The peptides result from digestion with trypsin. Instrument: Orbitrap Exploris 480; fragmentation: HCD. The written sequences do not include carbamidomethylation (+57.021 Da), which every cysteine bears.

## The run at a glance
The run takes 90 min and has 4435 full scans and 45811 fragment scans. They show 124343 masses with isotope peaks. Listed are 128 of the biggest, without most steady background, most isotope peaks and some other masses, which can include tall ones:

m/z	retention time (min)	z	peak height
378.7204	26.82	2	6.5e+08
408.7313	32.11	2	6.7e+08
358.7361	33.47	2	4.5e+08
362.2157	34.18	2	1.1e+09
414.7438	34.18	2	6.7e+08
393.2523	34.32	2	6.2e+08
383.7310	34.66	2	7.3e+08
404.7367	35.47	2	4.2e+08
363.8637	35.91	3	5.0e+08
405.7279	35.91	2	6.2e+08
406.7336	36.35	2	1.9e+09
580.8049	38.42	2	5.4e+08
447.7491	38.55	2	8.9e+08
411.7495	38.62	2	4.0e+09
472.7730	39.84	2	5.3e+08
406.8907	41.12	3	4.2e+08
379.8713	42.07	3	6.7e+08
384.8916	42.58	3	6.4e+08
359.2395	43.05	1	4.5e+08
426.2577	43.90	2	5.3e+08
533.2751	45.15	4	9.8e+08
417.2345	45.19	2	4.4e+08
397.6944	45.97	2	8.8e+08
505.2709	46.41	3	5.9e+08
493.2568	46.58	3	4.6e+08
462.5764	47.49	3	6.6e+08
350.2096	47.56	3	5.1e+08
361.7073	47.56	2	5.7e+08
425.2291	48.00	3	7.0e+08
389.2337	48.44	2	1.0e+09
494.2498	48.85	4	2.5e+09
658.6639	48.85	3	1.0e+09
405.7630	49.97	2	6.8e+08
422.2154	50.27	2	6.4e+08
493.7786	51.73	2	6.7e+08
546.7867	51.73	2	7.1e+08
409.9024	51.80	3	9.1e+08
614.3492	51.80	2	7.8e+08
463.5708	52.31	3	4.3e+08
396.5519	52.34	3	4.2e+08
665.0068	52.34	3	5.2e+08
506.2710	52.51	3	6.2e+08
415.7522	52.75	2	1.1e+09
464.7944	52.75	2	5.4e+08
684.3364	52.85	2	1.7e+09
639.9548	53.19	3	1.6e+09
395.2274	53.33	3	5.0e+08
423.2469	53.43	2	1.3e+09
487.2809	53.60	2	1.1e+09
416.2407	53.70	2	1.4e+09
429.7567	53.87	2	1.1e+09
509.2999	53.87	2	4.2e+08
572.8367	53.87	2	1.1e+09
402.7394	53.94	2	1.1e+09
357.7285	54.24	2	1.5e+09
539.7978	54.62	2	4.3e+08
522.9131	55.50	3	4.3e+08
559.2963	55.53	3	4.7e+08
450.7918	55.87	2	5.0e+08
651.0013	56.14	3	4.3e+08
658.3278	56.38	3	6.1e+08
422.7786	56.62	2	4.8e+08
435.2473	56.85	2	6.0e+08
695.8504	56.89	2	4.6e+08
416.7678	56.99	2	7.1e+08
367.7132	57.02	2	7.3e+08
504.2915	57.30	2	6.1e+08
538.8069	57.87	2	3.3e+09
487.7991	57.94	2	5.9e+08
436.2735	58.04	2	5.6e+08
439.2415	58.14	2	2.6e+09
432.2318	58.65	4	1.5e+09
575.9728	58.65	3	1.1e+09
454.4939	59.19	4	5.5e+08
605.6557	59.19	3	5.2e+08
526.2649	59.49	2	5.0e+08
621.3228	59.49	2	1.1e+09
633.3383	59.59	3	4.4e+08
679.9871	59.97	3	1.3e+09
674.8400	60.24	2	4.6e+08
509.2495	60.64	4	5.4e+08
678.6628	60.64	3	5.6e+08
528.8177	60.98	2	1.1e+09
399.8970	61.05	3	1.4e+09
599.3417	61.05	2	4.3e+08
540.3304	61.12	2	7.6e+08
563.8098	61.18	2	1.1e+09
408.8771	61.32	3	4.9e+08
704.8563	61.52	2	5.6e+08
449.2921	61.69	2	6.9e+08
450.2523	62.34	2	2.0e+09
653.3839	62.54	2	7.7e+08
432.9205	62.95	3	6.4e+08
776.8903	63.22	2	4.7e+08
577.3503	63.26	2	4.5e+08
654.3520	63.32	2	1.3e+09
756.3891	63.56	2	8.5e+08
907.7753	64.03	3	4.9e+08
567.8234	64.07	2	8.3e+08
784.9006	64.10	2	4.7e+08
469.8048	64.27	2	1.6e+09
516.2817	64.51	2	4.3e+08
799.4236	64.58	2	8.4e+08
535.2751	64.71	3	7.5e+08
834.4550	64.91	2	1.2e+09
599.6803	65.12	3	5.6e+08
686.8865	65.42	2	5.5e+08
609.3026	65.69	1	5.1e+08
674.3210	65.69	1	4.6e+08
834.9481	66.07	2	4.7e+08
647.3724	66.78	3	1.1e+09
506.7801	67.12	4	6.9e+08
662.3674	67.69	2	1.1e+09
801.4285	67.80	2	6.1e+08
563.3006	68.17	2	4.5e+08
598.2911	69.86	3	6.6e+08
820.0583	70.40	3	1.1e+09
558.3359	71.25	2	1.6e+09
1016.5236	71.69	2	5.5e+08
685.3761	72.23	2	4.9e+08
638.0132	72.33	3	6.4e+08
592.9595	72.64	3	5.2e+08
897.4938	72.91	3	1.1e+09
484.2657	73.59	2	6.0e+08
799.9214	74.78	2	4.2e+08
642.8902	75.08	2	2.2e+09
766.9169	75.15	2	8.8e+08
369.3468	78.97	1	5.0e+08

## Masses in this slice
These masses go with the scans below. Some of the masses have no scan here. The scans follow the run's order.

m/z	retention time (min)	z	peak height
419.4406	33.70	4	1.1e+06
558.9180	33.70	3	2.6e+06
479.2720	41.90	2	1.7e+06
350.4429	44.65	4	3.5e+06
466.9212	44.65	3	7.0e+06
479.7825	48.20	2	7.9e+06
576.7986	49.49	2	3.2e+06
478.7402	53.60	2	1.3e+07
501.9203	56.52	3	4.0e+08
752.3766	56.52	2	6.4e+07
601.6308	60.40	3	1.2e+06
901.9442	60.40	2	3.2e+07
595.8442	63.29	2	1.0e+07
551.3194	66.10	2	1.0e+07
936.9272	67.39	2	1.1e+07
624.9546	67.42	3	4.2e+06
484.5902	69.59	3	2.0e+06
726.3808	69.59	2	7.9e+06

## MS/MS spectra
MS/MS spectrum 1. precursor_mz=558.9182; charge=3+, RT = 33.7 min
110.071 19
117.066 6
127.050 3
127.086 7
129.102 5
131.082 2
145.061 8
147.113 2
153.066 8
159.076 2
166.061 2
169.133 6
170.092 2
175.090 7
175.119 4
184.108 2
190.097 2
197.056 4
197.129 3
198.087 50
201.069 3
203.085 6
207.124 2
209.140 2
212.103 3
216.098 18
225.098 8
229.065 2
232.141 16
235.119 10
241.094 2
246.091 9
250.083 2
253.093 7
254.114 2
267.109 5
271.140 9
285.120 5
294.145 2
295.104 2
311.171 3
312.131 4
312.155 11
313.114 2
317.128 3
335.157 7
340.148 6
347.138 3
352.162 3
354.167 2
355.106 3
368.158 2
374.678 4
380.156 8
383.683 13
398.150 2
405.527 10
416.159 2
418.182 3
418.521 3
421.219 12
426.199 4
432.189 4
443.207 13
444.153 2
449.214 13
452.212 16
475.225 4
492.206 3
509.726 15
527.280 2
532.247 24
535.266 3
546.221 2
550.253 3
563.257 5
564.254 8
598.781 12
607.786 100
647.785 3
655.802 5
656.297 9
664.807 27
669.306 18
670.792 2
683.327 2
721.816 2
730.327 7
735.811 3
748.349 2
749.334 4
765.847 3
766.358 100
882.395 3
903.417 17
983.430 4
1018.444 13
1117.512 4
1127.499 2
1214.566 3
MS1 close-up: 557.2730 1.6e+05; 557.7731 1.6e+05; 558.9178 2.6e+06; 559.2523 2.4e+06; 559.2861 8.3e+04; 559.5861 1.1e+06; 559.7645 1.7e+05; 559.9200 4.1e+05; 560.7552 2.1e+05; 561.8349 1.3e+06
Fragment assignments: 175.119 is y1+ +R, 232.141 is y2+ +G, 475.225 is y5+ +GGE, 532.247 is y6+ +G, 669.306 is y7+ +H, 335.157 is y7++, 766.358 is y8+ +P, 383.683 is y8++, 903.417 is y9+ +H, 452.212 is y9++, 1018.444 is y10+ +D, 509.726 is y10++, 1117.512 is y11+ +V, 1214.566 is y12+ +P, 607.786 is y12++, 664.807 is y13++ +N, 730.327 is y14++ +M, 765.847 is y15++ +A, 145.061 is b2+ +GS, 216.098 is b3+ +A, 347.138 is b4+ +M, 748.349 is y8-H2O+, 749.334 is y8-NH3+, 374.678 is y8-H2O++, 443.207 is y9-H2O++, 550.253 is y11-H2O++, 598.781 is y12-H2O++, 655.802 is y13-H2O++, 656.297 is y13-NH3++, 721.816 is y14-NH3++, 127.050 is b2-H2O+, 198.087 is b3-H2O+, 444.153 is b5-NH3+, 117.066 is a2+, 131.082 is internal-SA-CO, 159.076 is internal-SA, 169.133 is internal-PV-CO, 175.090 is internal-AM-CO, 184.108 is internal-NP-CO, 197.129 is internal-PV, 203.085 is internal-AM, 207.124 is internal-HP-CO, 212.103 is internal-NP, 225.098 is internal-DH-CO, 235.119 is internal-HP, 246.091 is internal-MN, 253.093 is internal-DH, 311.171 is internal-NPV, 312.155 is internal-PVD, 317.128 is internal-AMN, 352.162 is internal-VDH, 426.199 is internal-NPVD, 449.214 is internal-PVDH, 683.327 is internal-PVDHPH, 110.071 is H immonium
Top hit: GSAMNPVDHPHGGGEGR
Probability: 99%

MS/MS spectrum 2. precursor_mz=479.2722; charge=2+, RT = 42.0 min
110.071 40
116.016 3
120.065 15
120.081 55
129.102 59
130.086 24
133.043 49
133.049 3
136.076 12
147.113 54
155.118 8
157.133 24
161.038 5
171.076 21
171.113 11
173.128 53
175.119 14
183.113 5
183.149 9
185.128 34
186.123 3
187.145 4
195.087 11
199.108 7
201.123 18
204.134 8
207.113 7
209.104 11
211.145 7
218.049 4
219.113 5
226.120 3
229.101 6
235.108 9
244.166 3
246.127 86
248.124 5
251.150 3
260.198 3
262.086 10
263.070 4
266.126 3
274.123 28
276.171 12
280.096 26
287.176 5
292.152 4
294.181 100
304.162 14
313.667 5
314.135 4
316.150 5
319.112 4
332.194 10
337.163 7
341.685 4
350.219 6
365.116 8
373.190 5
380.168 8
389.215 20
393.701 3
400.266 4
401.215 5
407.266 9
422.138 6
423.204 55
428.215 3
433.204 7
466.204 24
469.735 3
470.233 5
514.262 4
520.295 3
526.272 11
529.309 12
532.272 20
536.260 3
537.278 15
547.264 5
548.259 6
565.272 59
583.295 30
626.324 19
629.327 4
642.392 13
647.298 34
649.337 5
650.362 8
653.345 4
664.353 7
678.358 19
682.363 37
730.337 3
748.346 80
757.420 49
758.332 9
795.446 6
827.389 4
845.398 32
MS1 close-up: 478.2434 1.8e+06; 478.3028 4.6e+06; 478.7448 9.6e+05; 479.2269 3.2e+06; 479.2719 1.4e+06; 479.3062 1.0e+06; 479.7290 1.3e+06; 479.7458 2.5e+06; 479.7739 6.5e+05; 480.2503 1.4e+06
Fragment assignments: 147.113 is y1+ +K, 244.166 is y2+ +P, 400.266 is y3+ +R, 529.309 is y4+ +E, 642.392 is y5+ +I, 757.420 is y6+ +D, 201.123 is b2+ +SL, 316.150 is b3+ +D, 129.102 is y1-H2O+, 130.086 is y1-NH3+, 183.113 is b2-H2O+, 173.128 is a2+
Top hit: SLDIERPK
Probability: 85%

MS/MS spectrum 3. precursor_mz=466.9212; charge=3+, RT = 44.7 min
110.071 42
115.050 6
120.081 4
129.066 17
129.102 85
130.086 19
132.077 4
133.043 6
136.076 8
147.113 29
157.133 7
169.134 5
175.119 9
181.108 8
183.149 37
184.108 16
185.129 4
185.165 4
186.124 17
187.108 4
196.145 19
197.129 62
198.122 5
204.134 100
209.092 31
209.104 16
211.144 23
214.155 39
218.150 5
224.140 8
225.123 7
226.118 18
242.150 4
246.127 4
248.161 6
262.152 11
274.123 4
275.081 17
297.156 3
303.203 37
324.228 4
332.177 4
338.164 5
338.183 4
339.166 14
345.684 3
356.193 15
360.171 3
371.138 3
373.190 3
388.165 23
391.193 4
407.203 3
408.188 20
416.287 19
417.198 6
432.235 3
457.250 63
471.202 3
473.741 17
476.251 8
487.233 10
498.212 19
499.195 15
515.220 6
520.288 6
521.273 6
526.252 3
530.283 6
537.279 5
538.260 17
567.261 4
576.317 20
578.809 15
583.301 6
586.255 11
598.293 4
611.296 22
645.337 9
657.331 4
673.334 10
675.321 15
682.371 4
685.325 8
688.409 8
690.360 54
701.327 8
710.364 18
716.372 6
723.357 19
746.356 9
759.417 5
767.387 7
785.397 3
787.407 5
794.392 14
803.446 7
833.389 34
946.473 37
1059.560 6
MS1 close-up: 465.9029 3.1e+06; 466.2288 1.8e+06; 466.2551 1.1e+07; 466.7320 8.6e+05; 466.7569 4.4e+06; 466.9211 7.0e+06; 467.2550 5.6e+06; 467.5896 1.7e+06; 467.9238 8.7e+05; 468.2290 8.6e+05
Fragment assignments: 175.119 is y1+ +R, 262.152 is y2+ +S, 391.193 is y3+ +E, 538.260 is y4+ +F, 675.321 is y5+ +H, 338.164 is y5++, 746.356 is y6+ +A, 833.389 is y7+ +S, 417.198 is y7++, 946.473 is y8+ +L, 473.741 is y8++, 1059.560 is y9+ +I, 530.283 is y9++, 578.809 is y10++ +P, 521.273 is y9-H2O++, 226.118 is b2-NH3+, 110.071 is H immonium, 120.081 is F immonium
Top hit: NKPILSAHFESR
Probability: 99%
Apparently also in the isolation window: NRDEAVLAYDTK (3+), giving 147.113 is y1+, 248.161 is y2+, 515.220 is b4+, 526.252 is y4+, 586.255 is b5+, 685.325 is b6+

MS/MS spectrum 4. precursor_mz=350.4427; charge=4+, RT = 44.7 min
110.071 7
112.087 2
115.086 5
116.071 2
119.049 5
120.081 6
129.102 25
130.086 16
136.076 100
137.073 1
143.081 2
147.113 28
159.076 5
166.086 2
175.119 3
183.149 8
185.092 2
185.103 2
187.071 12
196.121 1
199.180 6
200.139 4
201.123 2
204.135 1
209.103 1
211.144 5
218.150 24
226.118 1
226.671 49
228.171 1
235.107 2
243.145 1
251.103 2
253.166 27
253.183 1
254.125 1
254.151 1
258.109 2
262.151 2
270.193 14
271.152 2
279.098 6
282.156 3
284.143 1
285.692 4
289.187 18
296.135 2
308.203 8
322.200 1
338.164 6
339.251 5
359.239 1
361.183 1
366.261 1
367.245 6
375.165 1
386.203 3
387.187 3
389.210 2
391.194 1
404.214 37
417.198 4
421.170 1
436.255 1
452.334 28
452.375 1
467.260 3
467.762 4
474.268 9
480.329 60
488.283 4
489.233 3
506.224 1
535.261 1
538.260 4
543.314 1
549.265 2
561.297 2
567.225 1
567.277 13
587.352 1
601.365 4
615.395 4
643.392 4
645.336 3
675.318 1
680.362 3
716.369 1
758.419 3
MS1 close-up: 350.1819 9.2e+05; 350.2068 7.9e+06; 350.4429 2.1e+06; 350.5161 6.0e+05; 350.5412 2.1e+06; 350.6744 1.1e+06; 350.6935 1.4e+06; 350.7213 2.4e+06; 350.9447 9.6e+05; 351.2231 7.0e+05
The same neutral mass as scan 3, at another charge and at about the same time. Recurring here: scan 3's y1+, y2+, y3+, y4+, y5+, y5++ and y7++.
Fragment assignments: 175.119 is y1+ +R, 262.151 is y2+ +S, 391.194 is y3+ +E, 538.260 is y4+ +F, 675.318 is y5+ +H, 338.164 is y5++, 417.198 is y7++ +SA, 386.203 is y10+++ +PIL, 243.145 is b2+ +NK, 226.118 is b2-NH3+, 436.255 is b4-NH3+, 110.071 is H immonium, 112.087 is R-NH3 immonium, 120.081 is F immonium
Top hit: NKPILSAHFESR
Probability: 90%

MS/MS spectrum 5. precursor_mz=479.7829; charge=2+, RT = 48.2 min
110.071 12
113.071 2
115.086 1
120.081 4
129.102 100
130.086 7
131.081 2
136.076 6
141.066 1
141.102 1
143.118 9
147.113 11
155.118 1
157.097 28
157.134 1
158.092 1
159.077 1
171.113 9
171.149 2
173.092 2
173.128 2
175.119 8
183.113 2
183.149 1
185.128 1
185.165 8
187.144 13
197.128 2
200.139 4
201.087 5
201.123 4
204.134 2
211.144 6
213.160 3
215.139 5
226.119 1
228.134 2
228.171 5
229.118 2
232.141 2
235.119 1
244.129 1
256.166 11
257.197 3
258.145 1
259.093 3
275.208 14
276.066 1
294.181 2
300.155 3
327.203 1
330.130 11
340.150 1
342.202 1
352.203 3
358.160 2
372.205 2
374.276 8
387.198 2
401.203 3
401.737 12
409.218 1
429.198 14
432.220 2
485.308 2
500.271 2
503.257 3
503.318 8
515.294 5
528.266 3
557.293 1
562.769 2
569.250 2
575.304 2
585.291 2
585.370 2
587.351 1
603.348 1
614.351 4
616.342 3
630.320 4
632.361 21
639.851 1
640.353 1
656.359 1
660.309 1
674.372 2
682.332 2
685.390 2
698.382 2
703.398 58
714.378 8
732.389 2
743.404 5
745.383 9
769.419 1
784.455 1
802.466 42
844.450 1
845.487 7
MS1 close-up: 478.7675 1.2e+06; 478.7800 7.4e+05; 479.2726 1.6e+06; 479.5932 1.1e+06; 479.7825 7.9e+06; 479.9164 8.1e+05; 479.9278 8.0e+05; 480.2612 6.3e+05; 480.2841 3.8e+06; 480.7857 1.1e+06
Fragment assignments: 147.113 is y1+ +K, 275.208 is y2+ +K, 374.276 is y3+ +V, 503.318 is y4+ +E, 632.361 is y5+ +E, 703.398 is y6+ +A, 352.203 is y6++, 802.466 is y7+ +V, 401.737 is y7++, 157.097 is b2+ +GV, 256.166 is b3+ +V, 327.203 is b4+ +A, 585.291 is b6+ +EE, 130.086 is y1-NH3+, 257.197 is y2-H2O+, 485.308 is y4-H2O+, 614.351 is y5-H2O+, 685.390 is y6-H2O+, 784.455 is y7-H2O+, 129.102 is a2+, 228.171 is a3+, 557.293 is a6+, 143.118 is internal-VA-CO, 171.113 is internal-VA, 173.092 is internal-AE-CO, 201.087 is internal-AE, 201.123 is internal-EV-CO, 229.118 is internal-EV, 259.093 is internal-EE, 300.155 is internal-VAE, 330.130 is internal-AEE, 340.150 is internal-EEV-H2O, 358.160 is internal-EEV, 429.198 is internal-VAEE
Top hit: GVVAEEVKK
Probability: 99%

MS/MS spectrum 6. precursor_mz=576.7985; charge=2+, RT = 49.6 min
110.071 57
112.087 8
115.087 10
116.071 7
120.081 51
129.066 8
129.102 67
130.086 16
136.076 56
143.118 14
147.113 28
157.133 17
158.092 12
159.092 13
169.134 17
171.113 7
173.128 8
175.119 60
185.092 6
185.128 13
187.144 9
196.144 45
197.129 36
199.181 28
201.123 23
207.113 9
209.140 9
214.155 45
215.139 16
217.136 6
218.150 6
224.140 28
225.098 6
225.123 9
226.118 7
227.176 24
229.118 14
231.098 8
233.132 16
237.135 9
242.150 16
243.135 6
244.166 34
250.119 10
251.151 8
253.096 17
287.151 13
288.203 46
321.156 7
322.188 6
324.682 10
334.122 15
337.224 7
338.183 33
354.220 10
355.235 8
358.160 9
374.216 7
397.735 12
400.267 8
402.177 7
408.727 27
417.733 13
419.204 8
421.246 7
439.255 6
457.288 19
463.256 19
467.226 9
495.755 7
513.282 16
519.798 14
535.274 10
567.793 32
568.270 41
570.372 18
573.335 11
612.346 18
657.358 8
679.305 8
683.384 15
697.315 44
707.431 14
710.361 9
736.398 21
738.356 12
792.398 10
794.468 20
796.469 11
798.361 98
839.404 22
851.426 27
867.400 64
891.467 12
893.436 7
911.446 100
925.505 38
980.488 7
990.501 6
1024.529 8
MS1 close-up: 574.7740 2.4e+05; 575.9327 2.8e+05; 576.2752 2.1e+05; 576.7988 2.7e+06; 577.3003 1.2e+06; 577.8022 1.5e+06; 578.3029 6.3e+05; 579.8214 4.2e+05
Fragment assignments: 175.119 is y1+ +R, 338.183 is y2+ +Y, 467.226 is y3+ +E, 568.270 is y4+ +T, 697.315 is y5+ +E, 798.361 is y6+ +T, 911.446 is y7+ +L, 1024.529 is y8+ +L, 242.150 is b2+ +QL, 355.235 is b3+ +L, 158.092 is y1-NH3+, 321.156 is y2-NH3+, 679.305 is y5-H2O+, 893.436 is y7-H2O+, 224.140 is b2-H2O+, 225.123 is b2-NH3+, 337.224 is b3-H2O+, 439.255 is b4-NH3+, 214.155 is a2+, 567.793 is parent-H2O++, 112.087 is R-NH3 immonium, 136.076 is Y immonium
Top hit: QLLTETEYR
Probability: 99%

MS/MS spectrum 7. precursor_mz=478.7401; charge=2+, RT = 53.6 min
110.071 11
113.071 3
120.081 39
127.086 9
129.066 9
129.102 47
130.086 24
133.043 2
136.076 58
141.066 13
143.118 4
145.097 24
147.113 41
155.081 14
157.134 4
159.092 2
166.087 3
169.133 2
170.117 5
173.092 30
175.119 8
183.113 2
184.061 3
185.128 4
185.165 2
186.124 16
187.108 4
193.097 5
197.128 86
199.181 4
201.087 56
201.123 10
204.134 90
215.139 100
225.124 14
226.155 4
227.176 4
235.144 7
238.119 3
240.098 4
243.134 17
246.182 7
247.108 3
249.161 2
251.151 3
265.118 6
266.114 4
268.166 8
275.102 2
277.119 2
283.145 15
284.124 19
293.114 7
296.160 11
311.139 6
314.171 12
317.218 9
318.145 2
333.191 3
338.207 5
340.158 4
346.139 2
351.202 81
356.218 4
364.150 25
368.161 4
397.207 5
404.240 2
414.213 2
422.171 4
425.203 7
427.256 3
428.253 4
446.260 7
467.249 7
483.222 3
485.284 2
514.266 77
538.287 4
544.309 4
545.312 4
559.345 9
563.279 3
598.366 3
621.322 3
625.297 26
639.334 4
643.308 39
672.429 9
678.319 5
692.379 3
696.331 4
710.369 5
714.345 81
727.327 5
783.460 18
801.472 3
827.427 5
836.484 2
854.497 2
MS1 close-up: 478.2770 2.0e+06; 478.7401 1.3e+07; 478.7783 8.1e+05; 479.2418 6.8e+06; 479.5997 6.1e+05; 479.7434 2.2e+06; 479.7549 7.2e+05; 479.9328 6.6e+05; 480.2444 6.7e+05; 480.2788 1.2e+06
Fragment assignments: 147.113 is y1+ +K, 204.134 is y2+ +G, 351.202 is y3+ +F, 514.266 is y4+ +Y, 643.308 is y5+ +E, 714.345 is y6+ +A, 827.427 is y7+ +L, 243.134 is b2+ +EL, 314.171 is b3+ +A, 129.102 is y1-H2O+, 130.086 is y1-NH3+, 186.124 is y2-H2O+, 187.108 is y2-NH3+, 333.191 is y3-H2O+, 625.297 is y5-H2O+, 696.331 is y6-H2O+, 225.124 is b2-H2O+, 296.160 is b3-H2O+, 425.203 is b4-H2O+, 215.139 is a2+, 157.134 is internal-LA-CO, 173.092 is internal-AE-CO, 185.128 is internal-LA, 201.087 is internal-AE, 265.118 is internal-EY-CO, 275.102 is internal-EY-H2O, 283.145 is internal-YF-CO, 293.114 is internal-EY, 311.139 is internal-YF, 346.139 is internal-AEY-H2O, 364.150 is internal-AEY, 368.161 is internal-YFG, 120.081 is F immonium, 136.076 is Y immonium
Top hit: ELAEYFGK
Probability: 99%

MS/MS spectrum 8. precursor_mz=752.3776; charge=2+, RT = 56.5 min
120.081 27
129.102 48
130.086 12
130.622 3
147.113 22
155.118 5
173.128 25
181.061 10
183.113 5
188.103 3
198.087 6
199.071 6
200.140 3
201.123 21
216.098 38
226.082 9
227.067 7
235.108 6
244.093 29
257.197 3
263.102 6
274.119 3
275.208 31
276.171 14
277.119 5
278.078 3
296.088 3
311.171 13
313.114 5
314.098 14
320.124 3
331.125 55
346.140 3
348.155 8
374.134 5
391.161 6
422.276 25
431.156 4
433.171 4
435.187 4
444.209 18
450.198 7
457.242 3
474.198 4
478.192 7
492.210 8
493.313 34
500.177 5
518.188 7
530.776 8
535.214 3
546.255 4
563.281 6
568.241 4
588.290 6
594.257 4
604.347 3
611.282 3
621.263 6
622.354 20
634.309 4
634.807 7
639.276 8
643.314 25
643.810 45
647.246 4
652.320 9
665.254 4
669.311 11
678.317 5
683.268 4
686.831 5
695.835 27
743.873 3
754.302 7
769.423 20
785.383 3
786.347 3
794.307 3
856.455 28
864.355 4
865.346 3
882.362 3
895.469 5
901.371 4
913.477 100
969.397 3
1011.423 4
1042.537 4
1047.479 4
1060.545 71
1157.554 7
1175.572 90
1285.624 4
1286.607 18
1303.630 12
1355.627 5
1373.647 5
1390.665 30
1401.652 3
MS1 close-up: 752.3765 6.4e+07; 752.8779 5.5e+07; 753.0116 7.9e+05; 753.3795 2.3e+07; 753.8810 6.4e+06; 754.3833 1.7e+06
Fragment assignments: 147.113 is y1+ +K, 275.208 is y2+ +K, 422.276 is y3+ +F, 493.313 is y4+ +A, 622.354 is y5+ +E, 769.423 is y6+ +F, 856.455 is y7+ +S, 913.477 is y8+ +G, 457.242 is y8++, 1060.545 is y9+ +F, 530.776 is y9++, 1175.572 is y10+ +D, 588.290 is y10++, 1303.630 is y11+ +Q, 652.320 is y11++, 1390.665 is y12+ +S, 695.835 is y12++, 201.123 is b2+ +IS, 444.209 is b4+ +QD, 129.102 is y1-H2O+, 130.086 is y1-NH3+, 257.197 is y2-H2O+, 604.347 is y5-H2O+, 895.469 is y8-H2O+, 1042.537 is y9-H2O+, 1157.554 is y10-H2O+, 1285.624 is y11-H2O+, 1286.607 is y11-NH3+, 643.314 is y11-H2O++, 643.810 is y11-NH3++, 1373.647 is y12-NH3+, 686.831 is y12-H2O++, 183.113 is b2-H2O+, 311.171 is b3-H2O+, 173.128 is a2+, 188.103 is internal-SQ-CO, 198.087 is internal-SQ-H2O, 216.098 is internal-SQ, 235.108 is internal-SF, 244.093 is internal-QD, 263.102 is internal-DF, 276.171 is internal-FK, 277.119 is internal-FE, 313.114 is internal-SQD-H2O, 320.124 is internal-DFG, 331.125 is internal-SQD, 348.155 is internal-FEA, 391.161 is internal-QDF, 435.187 is internal-SFEA, 478.192 is internal-SQDF, 120.081 is F immonium
Top hit: ISQDFGSFEAFKK
Probability: 99%

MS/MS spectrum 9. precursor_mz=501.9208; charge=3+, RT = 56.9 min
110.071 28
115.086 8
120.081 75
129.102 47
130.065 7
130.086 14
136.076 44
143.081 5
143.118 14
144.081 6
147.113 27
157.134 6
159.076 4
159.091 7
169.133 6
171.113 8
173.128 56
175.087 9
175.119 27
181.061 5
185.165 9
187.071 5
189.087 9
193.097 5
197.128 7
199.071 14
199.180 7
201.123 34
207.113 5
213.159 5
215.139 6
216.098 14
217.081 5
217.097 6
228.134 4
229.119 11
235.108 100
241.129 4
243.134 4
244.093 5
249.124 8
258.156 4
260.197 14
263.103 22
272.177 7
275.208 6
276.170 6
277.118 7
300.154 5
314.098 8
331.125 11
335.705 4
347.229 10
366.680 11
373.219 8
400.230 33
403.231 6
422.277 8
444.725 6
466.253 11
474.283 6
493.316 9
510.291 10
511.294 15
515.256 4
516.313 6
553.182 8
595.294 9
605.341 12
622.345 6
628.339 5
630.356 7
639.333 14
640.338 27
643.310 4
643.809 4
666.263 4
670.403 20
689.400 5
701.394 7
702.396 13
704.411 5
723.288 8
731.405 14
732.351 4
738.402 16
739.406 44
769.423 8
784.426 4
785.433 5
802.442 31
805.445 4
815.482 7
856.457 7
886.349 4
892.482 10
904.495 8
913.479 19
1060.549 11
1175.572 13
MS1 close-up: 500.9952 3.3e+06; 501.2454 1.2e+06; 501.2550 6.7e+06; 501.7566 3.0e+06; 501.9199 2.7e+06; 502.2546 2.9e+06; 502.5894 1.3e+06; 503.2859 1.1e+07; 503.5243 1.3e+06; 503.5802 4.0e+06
The same neutral mass as scan 8, in a different charge state and at about the same time. Shared peaks include scan 8's y2+, y3+, y4+, y6+, y7+, y8+, y9+ and y10+.
Fragment assignments: 147.113 is y1+ +K, 275.208 is y2+ +K, 422.277 is y3+ +F, 493.316 is y4+ +A, 769.423 is y6+ +FE, 856.457 is y7+ +S, 913.479 is y8+ +G, 1060.549 is y9+ +F, 1175.572 is y10+ +D, 201.123 is b2+ +IS, 129.102 is y1-H2O+, 130.086 is y1-NH3+, 643.310 is y11-H2O++, 643.809 is y11-NH3++, 173.128 is a2+, 331.125 is internal-SQD, 120.081 is F immonium
Top hit: ISQDFGSFEAFKK
Probability: 99%
Apparently also in the isolation window: DFVEYSLK (2+), giving 260.197 is y2+, 263.103 is b2+, 347.229 is y3+, 510.291 is y4+, 639.333 is y5+, 738.402 is y6+

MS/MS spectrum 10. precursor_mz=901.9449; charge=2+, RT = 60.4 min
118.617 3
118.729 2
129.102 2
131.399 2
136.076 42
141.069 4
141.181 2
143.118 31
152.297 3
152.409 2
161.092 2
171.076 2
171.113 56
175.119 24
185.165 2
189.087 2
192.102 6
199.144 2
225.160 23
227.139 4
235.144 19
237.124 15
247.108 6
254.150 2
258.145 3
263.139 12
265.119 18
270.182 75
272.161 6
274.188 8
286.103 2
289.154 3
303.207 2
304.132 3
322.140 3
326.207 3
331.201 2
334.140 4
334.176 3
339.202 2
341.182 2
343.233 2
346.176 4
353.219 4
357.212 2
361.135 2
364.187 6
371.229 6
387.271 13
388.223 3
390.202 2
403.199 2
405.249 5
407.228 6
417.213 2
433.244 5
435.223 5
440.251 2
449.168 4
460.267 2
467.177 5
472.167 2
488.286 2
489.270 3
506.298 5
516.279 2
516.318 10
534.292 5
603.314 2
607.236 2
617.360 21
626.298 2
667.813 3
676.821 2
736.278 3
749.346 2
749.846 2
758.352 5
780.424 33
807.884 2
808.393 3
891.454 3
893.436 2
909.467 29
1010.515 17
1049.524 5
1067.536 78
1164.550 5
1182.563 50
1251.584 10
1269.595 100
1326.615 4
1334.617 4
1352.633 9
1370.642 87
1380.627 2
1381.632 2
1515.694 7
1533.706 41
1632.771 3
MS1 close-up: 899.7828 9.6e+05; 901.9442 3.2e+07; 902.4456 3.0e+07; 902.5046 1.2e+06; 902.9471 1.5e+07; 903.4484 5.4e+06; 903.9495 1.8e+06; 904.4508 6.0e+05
Fragment assignments: 175.119 is y1+ +R, 274.188 is y2+ +V, 387.271 is y3+ +L, 516.318 is y4+ +E, 617.360 is y5+ +T, 780.424 is y6+ +Y, 909.467 is y7+ +E, 1010.515 is y8+ +T, 1067.536 is y9+ +G, 1182.563 is y10+ +D, 1269.595 is y11+ +S, 1370.642 is y12+ +T, 1533.706 is y13+ +Y, 1632.771 is y14+ +V, 171.113 is b2+ +GL, 270.182 is b3+ +V, 433.244 is b4+ +Y, 534.292 is b5+ +T, 891.454 is y7-H2O+, 1049.524 is y9-H2O+, 1164.550 is y10-H2O+, 1251.584 is y11-H2O+, 626.298 is y11-H2O++, 1352.633 is y12-H2O+, 676.821 is y12-H2O++, 1515.694 is y13-H2O+, 758.352 is y13-H2O++, 807.884 is y14-H2O++, 516.279 is b5-H2O+, 603.314 is b6-H2O+, 143.118 is a2+, 405.249 is a4+, 506.298 is a5+, 893.436 is parent-NH3++, 161.092 is internal-TS-CO, 171.076 is internal-TS-H2O, 189.087 is internal-TS, 235.144 is internal-VY-CO, 237.124 is internal-YT-CO, 247.108 is internal-YT-H2O, 263.139 is internal-VY, 265.119 is internal-YT, 346.176 is internal-VYT-H2O, 361.135 is internal-TSDG, 364.187 is internal-VYT, 467.177 is internal-YTSD, 136.076 is Y immonium
Top hit: GLVYTSDGTEYTELVR
Probability: 99%

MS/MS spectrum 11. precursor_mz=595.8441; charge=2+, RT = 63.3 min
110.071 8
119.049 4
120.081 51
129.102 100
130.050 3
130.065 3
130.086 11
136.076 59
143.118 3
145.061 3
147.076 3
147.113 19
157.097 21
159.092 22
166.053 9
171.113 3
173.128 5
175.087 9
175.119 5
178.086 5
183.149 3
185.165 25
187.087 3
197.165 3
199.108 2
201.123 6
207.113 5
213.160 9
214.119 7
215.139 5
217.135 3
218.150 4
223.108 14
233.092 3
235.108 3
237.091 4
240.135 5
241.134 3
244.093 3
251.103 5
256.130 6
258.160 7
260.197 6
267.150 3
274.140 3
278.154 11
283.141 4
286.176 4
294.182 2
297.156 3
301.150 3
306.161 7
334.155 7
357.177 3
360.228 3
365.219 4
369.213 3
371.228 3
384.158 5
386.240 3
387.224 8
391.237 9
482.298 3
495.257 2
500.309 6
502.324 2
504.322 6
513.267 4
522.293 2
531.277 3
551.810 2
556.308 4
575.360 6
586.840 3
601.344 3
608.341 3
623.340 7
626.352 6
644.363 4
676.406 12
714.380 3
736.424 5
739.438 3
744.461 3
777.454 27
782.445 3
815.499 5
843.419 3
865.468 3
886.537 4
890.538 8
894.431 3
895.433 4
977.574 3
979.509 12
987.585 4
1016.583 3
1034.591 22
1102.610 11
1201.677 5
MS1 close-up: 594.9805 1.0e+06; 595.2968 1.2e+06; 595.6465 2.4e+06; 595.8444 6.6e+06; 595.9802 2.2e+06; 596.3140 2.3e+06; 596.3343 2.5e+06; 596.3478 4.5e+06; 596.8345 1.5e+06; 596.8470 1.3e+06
Fragment assignments: 147.113 is y1+ +K, 278.154 is y2+ +M, 391.237 is y3+ +I, 504.322 is y4+ +L, 575.360 is y5+ +A, 676.406 is y6+ +T, 777.454 is y7+ +T, 890.538 is y8+ +L, 977.574 is y9+ +S, 1034.591 is y10+ +G, 157.097 is b2+ +GV, 214.119 is b3+ +G, 301.150 is b4+ +S, 130.086 is y1-NH3+, 1016.583 is y10-H2O+, 283.141 is b4-H2O+, 782.445 is b9-H2O+, 129.102 is a2+, 586.840 is parent-H2O++, 256.130 is internal-TTA-H2O, 274.140 is internal-TTA, 286.176 is internal-TAL, 387.224 is internal-LTTA
Top hit: GVGSLTTALIMK
Probability: 70%
Runners-up: GVGSITTAILMK, 30%

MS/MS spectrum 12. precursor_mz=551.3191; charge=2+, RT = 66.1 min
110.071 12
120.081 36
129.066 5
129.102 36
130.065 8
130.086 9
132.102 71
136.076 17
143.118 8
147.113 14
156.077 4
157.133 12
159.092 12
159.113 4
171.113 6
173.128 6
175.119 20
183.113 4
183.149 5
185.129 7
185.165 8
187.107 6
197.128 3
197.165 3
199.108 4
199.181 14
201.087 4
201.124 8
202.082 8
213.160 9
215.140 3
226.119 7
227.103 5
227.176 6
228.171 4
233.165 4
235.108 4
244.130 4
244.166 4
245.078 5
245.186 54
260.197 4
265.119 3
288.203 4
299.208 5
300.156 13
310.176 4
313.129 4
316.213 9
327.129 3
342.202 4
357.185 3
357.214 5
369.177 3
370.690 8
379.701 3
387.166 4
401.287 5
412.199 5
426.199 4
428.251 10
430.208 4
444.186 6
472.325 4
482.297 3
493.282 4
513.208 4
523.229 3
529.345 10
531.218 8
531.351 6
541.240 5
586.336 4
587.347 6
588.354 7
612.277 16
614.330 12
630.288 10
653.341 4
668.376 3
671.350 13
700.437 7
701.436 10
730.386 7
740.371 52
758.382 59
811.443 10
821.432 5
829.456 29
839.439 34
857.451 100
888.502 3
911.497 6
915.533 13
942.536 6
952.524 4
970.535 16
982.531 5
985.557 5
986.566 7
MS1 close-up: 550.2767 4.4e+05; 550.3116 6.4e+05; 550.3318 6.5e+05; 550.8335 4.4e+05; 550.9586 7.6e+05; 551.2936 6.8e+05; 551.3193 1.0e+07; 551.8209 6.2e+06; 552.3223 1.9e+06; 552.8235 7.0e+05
Fragment assignments: 132.102 is y1+ +L, 245.186 is y2+ +L, 228.171 is b2+ +KV, 299.208 is b3+ +A, 428.251 is b4+ +E, 614.330 is b5+ +W, 671.350 is b6+ +G, 758.382 is b7+ +S, 857.451 is b8+ +V, 970.535 is b9+ +L, 227.176 is y2-H2O+, 653.341 is b6-H2O+, 740.371 is b7-H2O+, 370.690 is b7-H2O++, 839.439 is b8-H2O+, 952.524 is b9-H2O+, 586.336 is a5+, 730.386 is a7+, 829.456 is a8+, 942.536 is a9+, 143.118 is internal-VA-CO, 159.113 is internal-SV-CO, 171.113 is internal-VA, 185.165 is internal-VL-CO, 187.107 is internal-SV, 201.087 is internal-AE, 213.160 is internal-VL, 226.119 is internal-GSV-H2O, 244.130 is internal-GSV, 300.156 is internal-VAE, 357.214 is internal-GSVL, 387.166 is internal-AEW, 430.208 is internal-WGSV, 444.186 is internal-AEWG, 159.092 is W immonium
Top hit: KVAEWGSVLL
Probability: 99%

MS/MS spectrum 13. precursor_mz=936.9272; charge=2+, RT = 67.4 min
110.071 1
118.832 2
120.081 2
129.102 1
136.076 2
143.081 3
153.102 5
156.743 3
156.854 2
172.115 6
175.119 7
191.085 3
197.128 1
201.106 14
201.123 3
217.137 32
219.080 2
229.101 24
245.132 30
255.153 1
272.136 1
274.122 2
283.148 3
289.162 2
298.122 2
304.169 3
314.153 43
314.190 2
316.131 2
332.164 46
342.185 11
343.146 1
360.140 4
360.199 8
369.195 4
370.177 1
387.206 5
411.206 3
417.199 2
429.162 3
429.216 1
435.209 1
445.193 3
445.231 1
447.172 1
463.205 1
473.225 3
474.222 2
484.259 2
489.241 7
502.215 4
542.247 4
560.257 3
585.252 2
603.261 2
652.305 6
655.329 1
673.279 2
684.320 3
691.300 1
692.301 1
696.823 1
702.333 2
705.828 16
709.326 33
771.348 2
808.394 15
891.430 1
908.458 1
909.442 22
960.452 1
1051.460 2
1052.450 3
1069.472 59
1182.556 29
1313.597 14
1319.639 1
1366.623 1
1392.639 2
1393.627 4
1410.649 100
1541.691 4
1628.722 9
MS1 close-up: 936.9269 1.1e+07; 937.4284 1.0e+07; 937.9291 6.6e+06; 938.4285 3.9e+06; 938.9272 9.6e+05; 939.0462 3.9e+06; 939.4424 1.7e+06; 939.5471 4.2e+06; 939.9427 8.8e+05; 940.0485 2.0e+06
Fragment assignments: 175.119 is y1+ +R, 289.162 is y2+ +N, 360.199 is y3+ +A, 489.241 is y4+ +E, 652.305 is y5+ +Y, 709.326 is y6+ +G, 808.394 is y7+ +V, 909.442 is y8+ +T, 1069.472 is y9+ +C, 1182.556 is y10+ +I, 1313.597 is y11+ +M, 1410.649 is y12+ +P, 705.828 is y12++, 1541.691 is y13+ +M, 771.348 is y13++, 1628.722 is y14+ +S, 245.132 is b2+ +ML, 332.164 is b3+ +S, 463.205 is b4+ +M, 560.257 is b5+ +P, 691.300 is b6+ +M, 272.136 is y2-NH3+, 692.301 is y6-NH3+, 891.430 is y8-H2O+, 1051.460 is y9-H2O+, 1052.450 is y9-NH3+, 1392.639 is y12-H2O+, 1393.627 is y12-NH3+, 696.823 is y12-H2O++, 314.153 is b3-H2O+, 445.193 is b4-H2O+, 542.247 is b5-H2O+, 217.137 is a2+, 304.169 is a3+, 435.209 is a4+, 191.085 is internal-SM-CO, 201.106 is internal-MP-CO, 201.123 is internal-LS, 219.080 is internal-SM, 229.101 is internal-MP, 274.122 is internal-IC, 298.122 is internal-SMP-H2O, 316.131 is internal-SMP, 342.185 is internal-PMI, 360.140 is internal-MPM, 429.216 is internal-LSMP, 447.172 is internal-SMPM, 473.225 is internal-MPMI, 502.215 is internal-PMIC, 603.261 is internal-PMICT, 702.333 is internal-PMICTV, 136.076 is Y immonium
Top hit: MLSMPMICTVGYEANR
Probability: 99%

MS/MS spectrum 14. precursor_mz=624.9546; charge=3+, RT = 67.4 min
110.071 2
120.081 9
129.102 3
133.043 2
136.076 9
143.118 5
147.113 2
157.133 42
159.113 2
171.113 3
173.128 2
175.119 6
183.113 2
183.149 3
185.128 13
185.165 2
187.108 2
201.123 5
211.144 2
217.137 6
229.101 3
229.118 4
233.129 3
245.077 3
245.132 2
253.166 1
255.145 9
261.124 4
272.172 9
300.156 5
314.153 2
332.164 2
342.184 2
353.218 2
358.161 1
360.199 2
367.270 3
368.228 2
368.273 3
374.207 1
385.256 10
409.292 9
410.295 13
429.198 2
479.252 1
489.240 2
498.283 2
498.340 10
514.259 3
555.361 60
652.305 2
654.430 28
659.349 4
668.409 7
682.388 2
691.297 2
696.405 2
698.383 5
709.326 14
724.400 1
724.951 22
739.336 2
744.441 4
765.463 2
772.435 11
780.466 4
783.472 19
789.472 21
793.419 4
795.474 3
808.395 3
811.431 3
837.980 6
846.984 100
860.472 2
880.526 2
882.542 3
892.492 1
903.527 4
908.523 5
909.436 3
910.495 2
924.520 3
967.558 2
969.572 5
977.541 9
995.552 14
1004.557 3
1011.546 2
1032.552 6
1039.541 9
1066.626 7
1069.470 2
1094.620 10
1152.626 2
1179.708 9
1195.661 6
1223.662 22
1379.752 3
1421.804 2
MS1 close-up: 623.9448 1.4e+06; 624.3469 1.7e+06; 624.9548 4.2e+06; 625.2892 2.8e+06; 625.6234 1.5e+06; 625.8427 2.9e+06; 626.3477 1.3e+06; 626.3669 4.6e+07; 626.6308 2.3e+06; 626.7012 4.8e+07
Same neutral mass as scan 13, in a different charge state and at about the same time. Recurring here: scan 13's y1+, y3+, y4+, y5+, y6+, y7+, y8+ and y9+.
Fragment assignments: 175.119 is y1+ +R, 360.199 is y3+ +AN, 489.240 is y4+ +E, 652.305 is y5+ +Y, 709.326 is y6+ +G, 808.395 is y7+ +V, 909.436 is y8+ +T, 1069.470 is y9+ +C, 245.132 is b2+ +ML, 332.164 is b3+ +S, 691.297 is b6+ +MPM, 314.153 is b3-H2O+, 217.137 is a2+, 133.043 is C(cam) immonium, 136.076 is Y immonium
Top hit: MLSMPMICTVGYEANR
Probability: 90%

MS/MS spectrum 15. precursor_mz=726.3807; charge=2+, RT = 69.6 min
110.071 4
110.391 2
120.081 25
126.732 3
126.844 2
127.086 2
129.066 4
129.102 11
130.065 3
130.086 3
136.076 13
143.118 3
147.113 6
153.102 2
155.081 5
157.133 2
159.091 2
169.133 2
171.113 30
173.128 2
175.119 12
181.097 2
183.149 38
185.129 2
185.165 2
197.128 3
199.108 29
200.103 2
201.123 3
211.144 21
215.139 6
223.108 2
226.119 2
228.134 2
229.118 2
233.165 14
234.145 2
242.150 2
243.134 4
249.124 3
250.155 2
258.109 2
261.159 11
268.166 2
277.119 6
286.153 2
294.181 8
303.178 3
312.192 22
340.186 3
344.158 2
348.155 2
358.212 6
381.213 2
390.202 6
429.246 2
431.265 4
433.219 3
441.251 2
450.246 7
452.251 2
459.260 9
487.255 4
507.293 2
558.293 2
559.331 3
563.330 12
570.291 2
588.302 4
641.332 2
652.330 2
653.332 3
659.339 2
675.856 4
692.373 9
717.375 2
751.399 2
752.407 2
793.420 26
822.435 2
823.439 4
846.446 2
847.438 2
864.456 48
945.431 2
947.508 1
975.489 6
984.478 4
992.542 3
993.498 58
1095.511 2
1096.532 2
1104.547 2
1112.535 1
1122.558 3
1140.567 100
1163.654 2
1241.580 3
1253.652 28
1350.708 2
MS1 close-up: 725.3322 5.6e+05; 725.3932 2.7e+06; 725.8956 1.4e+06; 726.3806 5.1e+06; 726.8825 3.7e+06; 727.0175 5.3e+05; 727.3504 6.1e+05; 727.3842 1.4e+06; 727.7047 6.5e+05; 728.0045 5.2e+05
Fragment assignments: 175.119 is y1+ +R, 303.178 is y2+ +Q, 450.246 is y3+ +F, 563.330 is y4+ +L, 692.373 is y5+ +E, 793.420 is y6+ +T, 864.456 is y7+ +A, 993.498 is y8+ +E, 1140.567 is y9+ +F, 1253.652 is y10+ +I, 1350.708 is y11+ +P, 675.856 is y11++, 199.108 is b2+ +TP, 312.192 is b3+ +I, 459.260 is b4+ +F, 588.302 is b5+ +E, 659.339 is b6+ +A, 286.153 is y2-NH3+, 433.219 is y3-NH3+, 846.446 is y7-H2O+, 847.438 is y7-NH3+, 975.489 is y8-H2O+, 1122.558 is y9-H2O+, 181.097 is b2-H2O+, 294.181 is b3-H2O+, 441.251 is b4-H2O+, 570.291 is b5-H2O+, 641.332 is b6-H2O+, 171.113 is a2+, 431.265 is a4+, 717.375 is parent-H2O++, 183.149 is internal-PI-CO, 211.144 is internal-PI, 215.139 is internal-EL-CO, 233.165 is internal-IF-CO, 243.134 is internal-EL, 249.124 is internal-FE-CO, 261.159 is internal-IF, 277.119 is internal-FE, 348.155 is internal-FEA, 358.212 is internal-PIF, 390.202 is internal-IFE, 487.255 is internal-PIFE, 558.293 is internal-PIFEA, 120.081 is F immonium
Top hit: TPIFEATELFQR
Probability: 99%

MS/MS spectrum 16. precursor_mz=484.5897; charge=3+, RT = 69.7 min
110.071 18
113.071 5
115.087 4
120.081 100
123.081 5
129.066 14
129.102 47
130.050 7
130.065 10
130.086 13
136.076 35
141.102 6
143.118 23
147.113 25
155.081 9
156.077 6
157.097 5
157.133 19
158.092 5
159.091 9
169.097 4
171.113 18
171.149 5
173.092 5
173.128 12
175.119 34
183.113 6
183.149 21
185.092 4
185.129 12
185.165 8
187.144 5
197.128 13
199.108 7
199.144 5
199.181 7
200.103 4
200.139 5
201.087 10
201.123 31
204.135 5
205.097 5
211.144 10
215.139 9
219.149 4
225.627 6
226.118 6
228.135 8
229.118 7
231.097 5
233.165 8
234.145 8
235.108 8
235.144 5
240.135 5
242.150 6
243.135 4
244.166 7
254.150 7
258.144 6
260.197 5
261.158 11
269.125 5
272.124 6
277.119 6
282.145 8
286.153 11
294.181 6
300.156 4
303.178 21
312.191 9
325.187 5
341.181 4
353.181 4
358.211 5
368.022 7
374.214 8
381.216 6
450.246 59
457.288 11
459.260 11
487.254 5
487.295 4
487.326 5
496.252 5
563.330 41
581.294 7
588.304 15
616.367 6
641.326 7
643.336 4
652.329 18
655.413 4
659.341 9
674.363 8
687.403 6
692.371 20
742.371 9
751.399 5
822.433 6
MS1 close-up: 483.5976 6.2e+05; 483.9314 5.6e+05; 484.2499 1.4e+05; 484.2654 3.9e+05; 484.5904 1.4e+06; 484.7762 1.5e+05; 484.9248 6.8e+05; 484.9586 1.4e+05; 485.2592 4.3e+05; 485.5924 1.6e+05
The same neutral mass as scan 15, in a different charge state and at about the same time. Recurring here: scan 15's b4+, b5+, b6+, y1+, y2+, y3+, y4+ and y5+.
Fragment assignments: 175.119 is y1+ +R, 303.178 is y2+ +Q, 450.246 is y3+ +F, 225.627 is y3++, 563.330 is y4+ +L, 692.371 is y5+ +E, 199.108 is b2+ +TP, 312.191 is b3+ +I, 459.260 is b4+ +F, 588.304 is b5+ +E, 659.341 is b6+ +A, 158.092 is y1-NH3+, 286.153 is y2-NH3+, 674.363 is y5-H2O+, 294.181 is b3-H2O+, 641.326 is b6-H2O+, 742.371 is b7-H2O+, 171.113 is a2+, 358.211 is internal-PIF, 487.254 is internal-PIFE, 120.081 is F immonium
Top hit: TPIFEATELFQR
Probability: 99%

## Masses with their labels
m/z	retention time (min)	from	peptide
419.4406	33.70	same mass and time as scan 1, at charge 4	GSAMNPVDHPHGGGEGR
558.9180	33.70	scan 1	GSAMNPVDHPHGGGEGR
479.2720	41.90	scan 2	SLDIERPK
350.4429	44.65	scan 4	NKPILSAHFESR
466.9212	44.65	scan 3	NKPILSAHFESR
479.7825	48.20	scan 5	GVVAEEVKK
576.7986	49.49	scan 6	QLLTETEYR
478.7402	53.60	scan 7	ELAEYFGK
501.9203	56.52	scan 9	ISQDFGSFEAFKK
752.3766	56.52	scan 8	ISQDFGSFEAFKK
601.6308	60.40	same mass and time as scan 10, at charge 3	GLVYTSDGTEYTELVR
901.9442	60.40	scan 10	GLVYTSDGTEYTELVR
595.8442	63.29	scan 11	GVGSLTTALIMK (I or L uncertain)
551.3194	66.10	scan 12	KVAEWGSVLL
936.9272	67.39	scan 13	MLSMPMICTVGYEANR
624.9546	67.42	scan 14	MLSMPMICTVGYEANR
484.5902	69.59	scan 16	TPIFEATELFQR
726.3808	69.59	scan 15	TPIFEATELFQR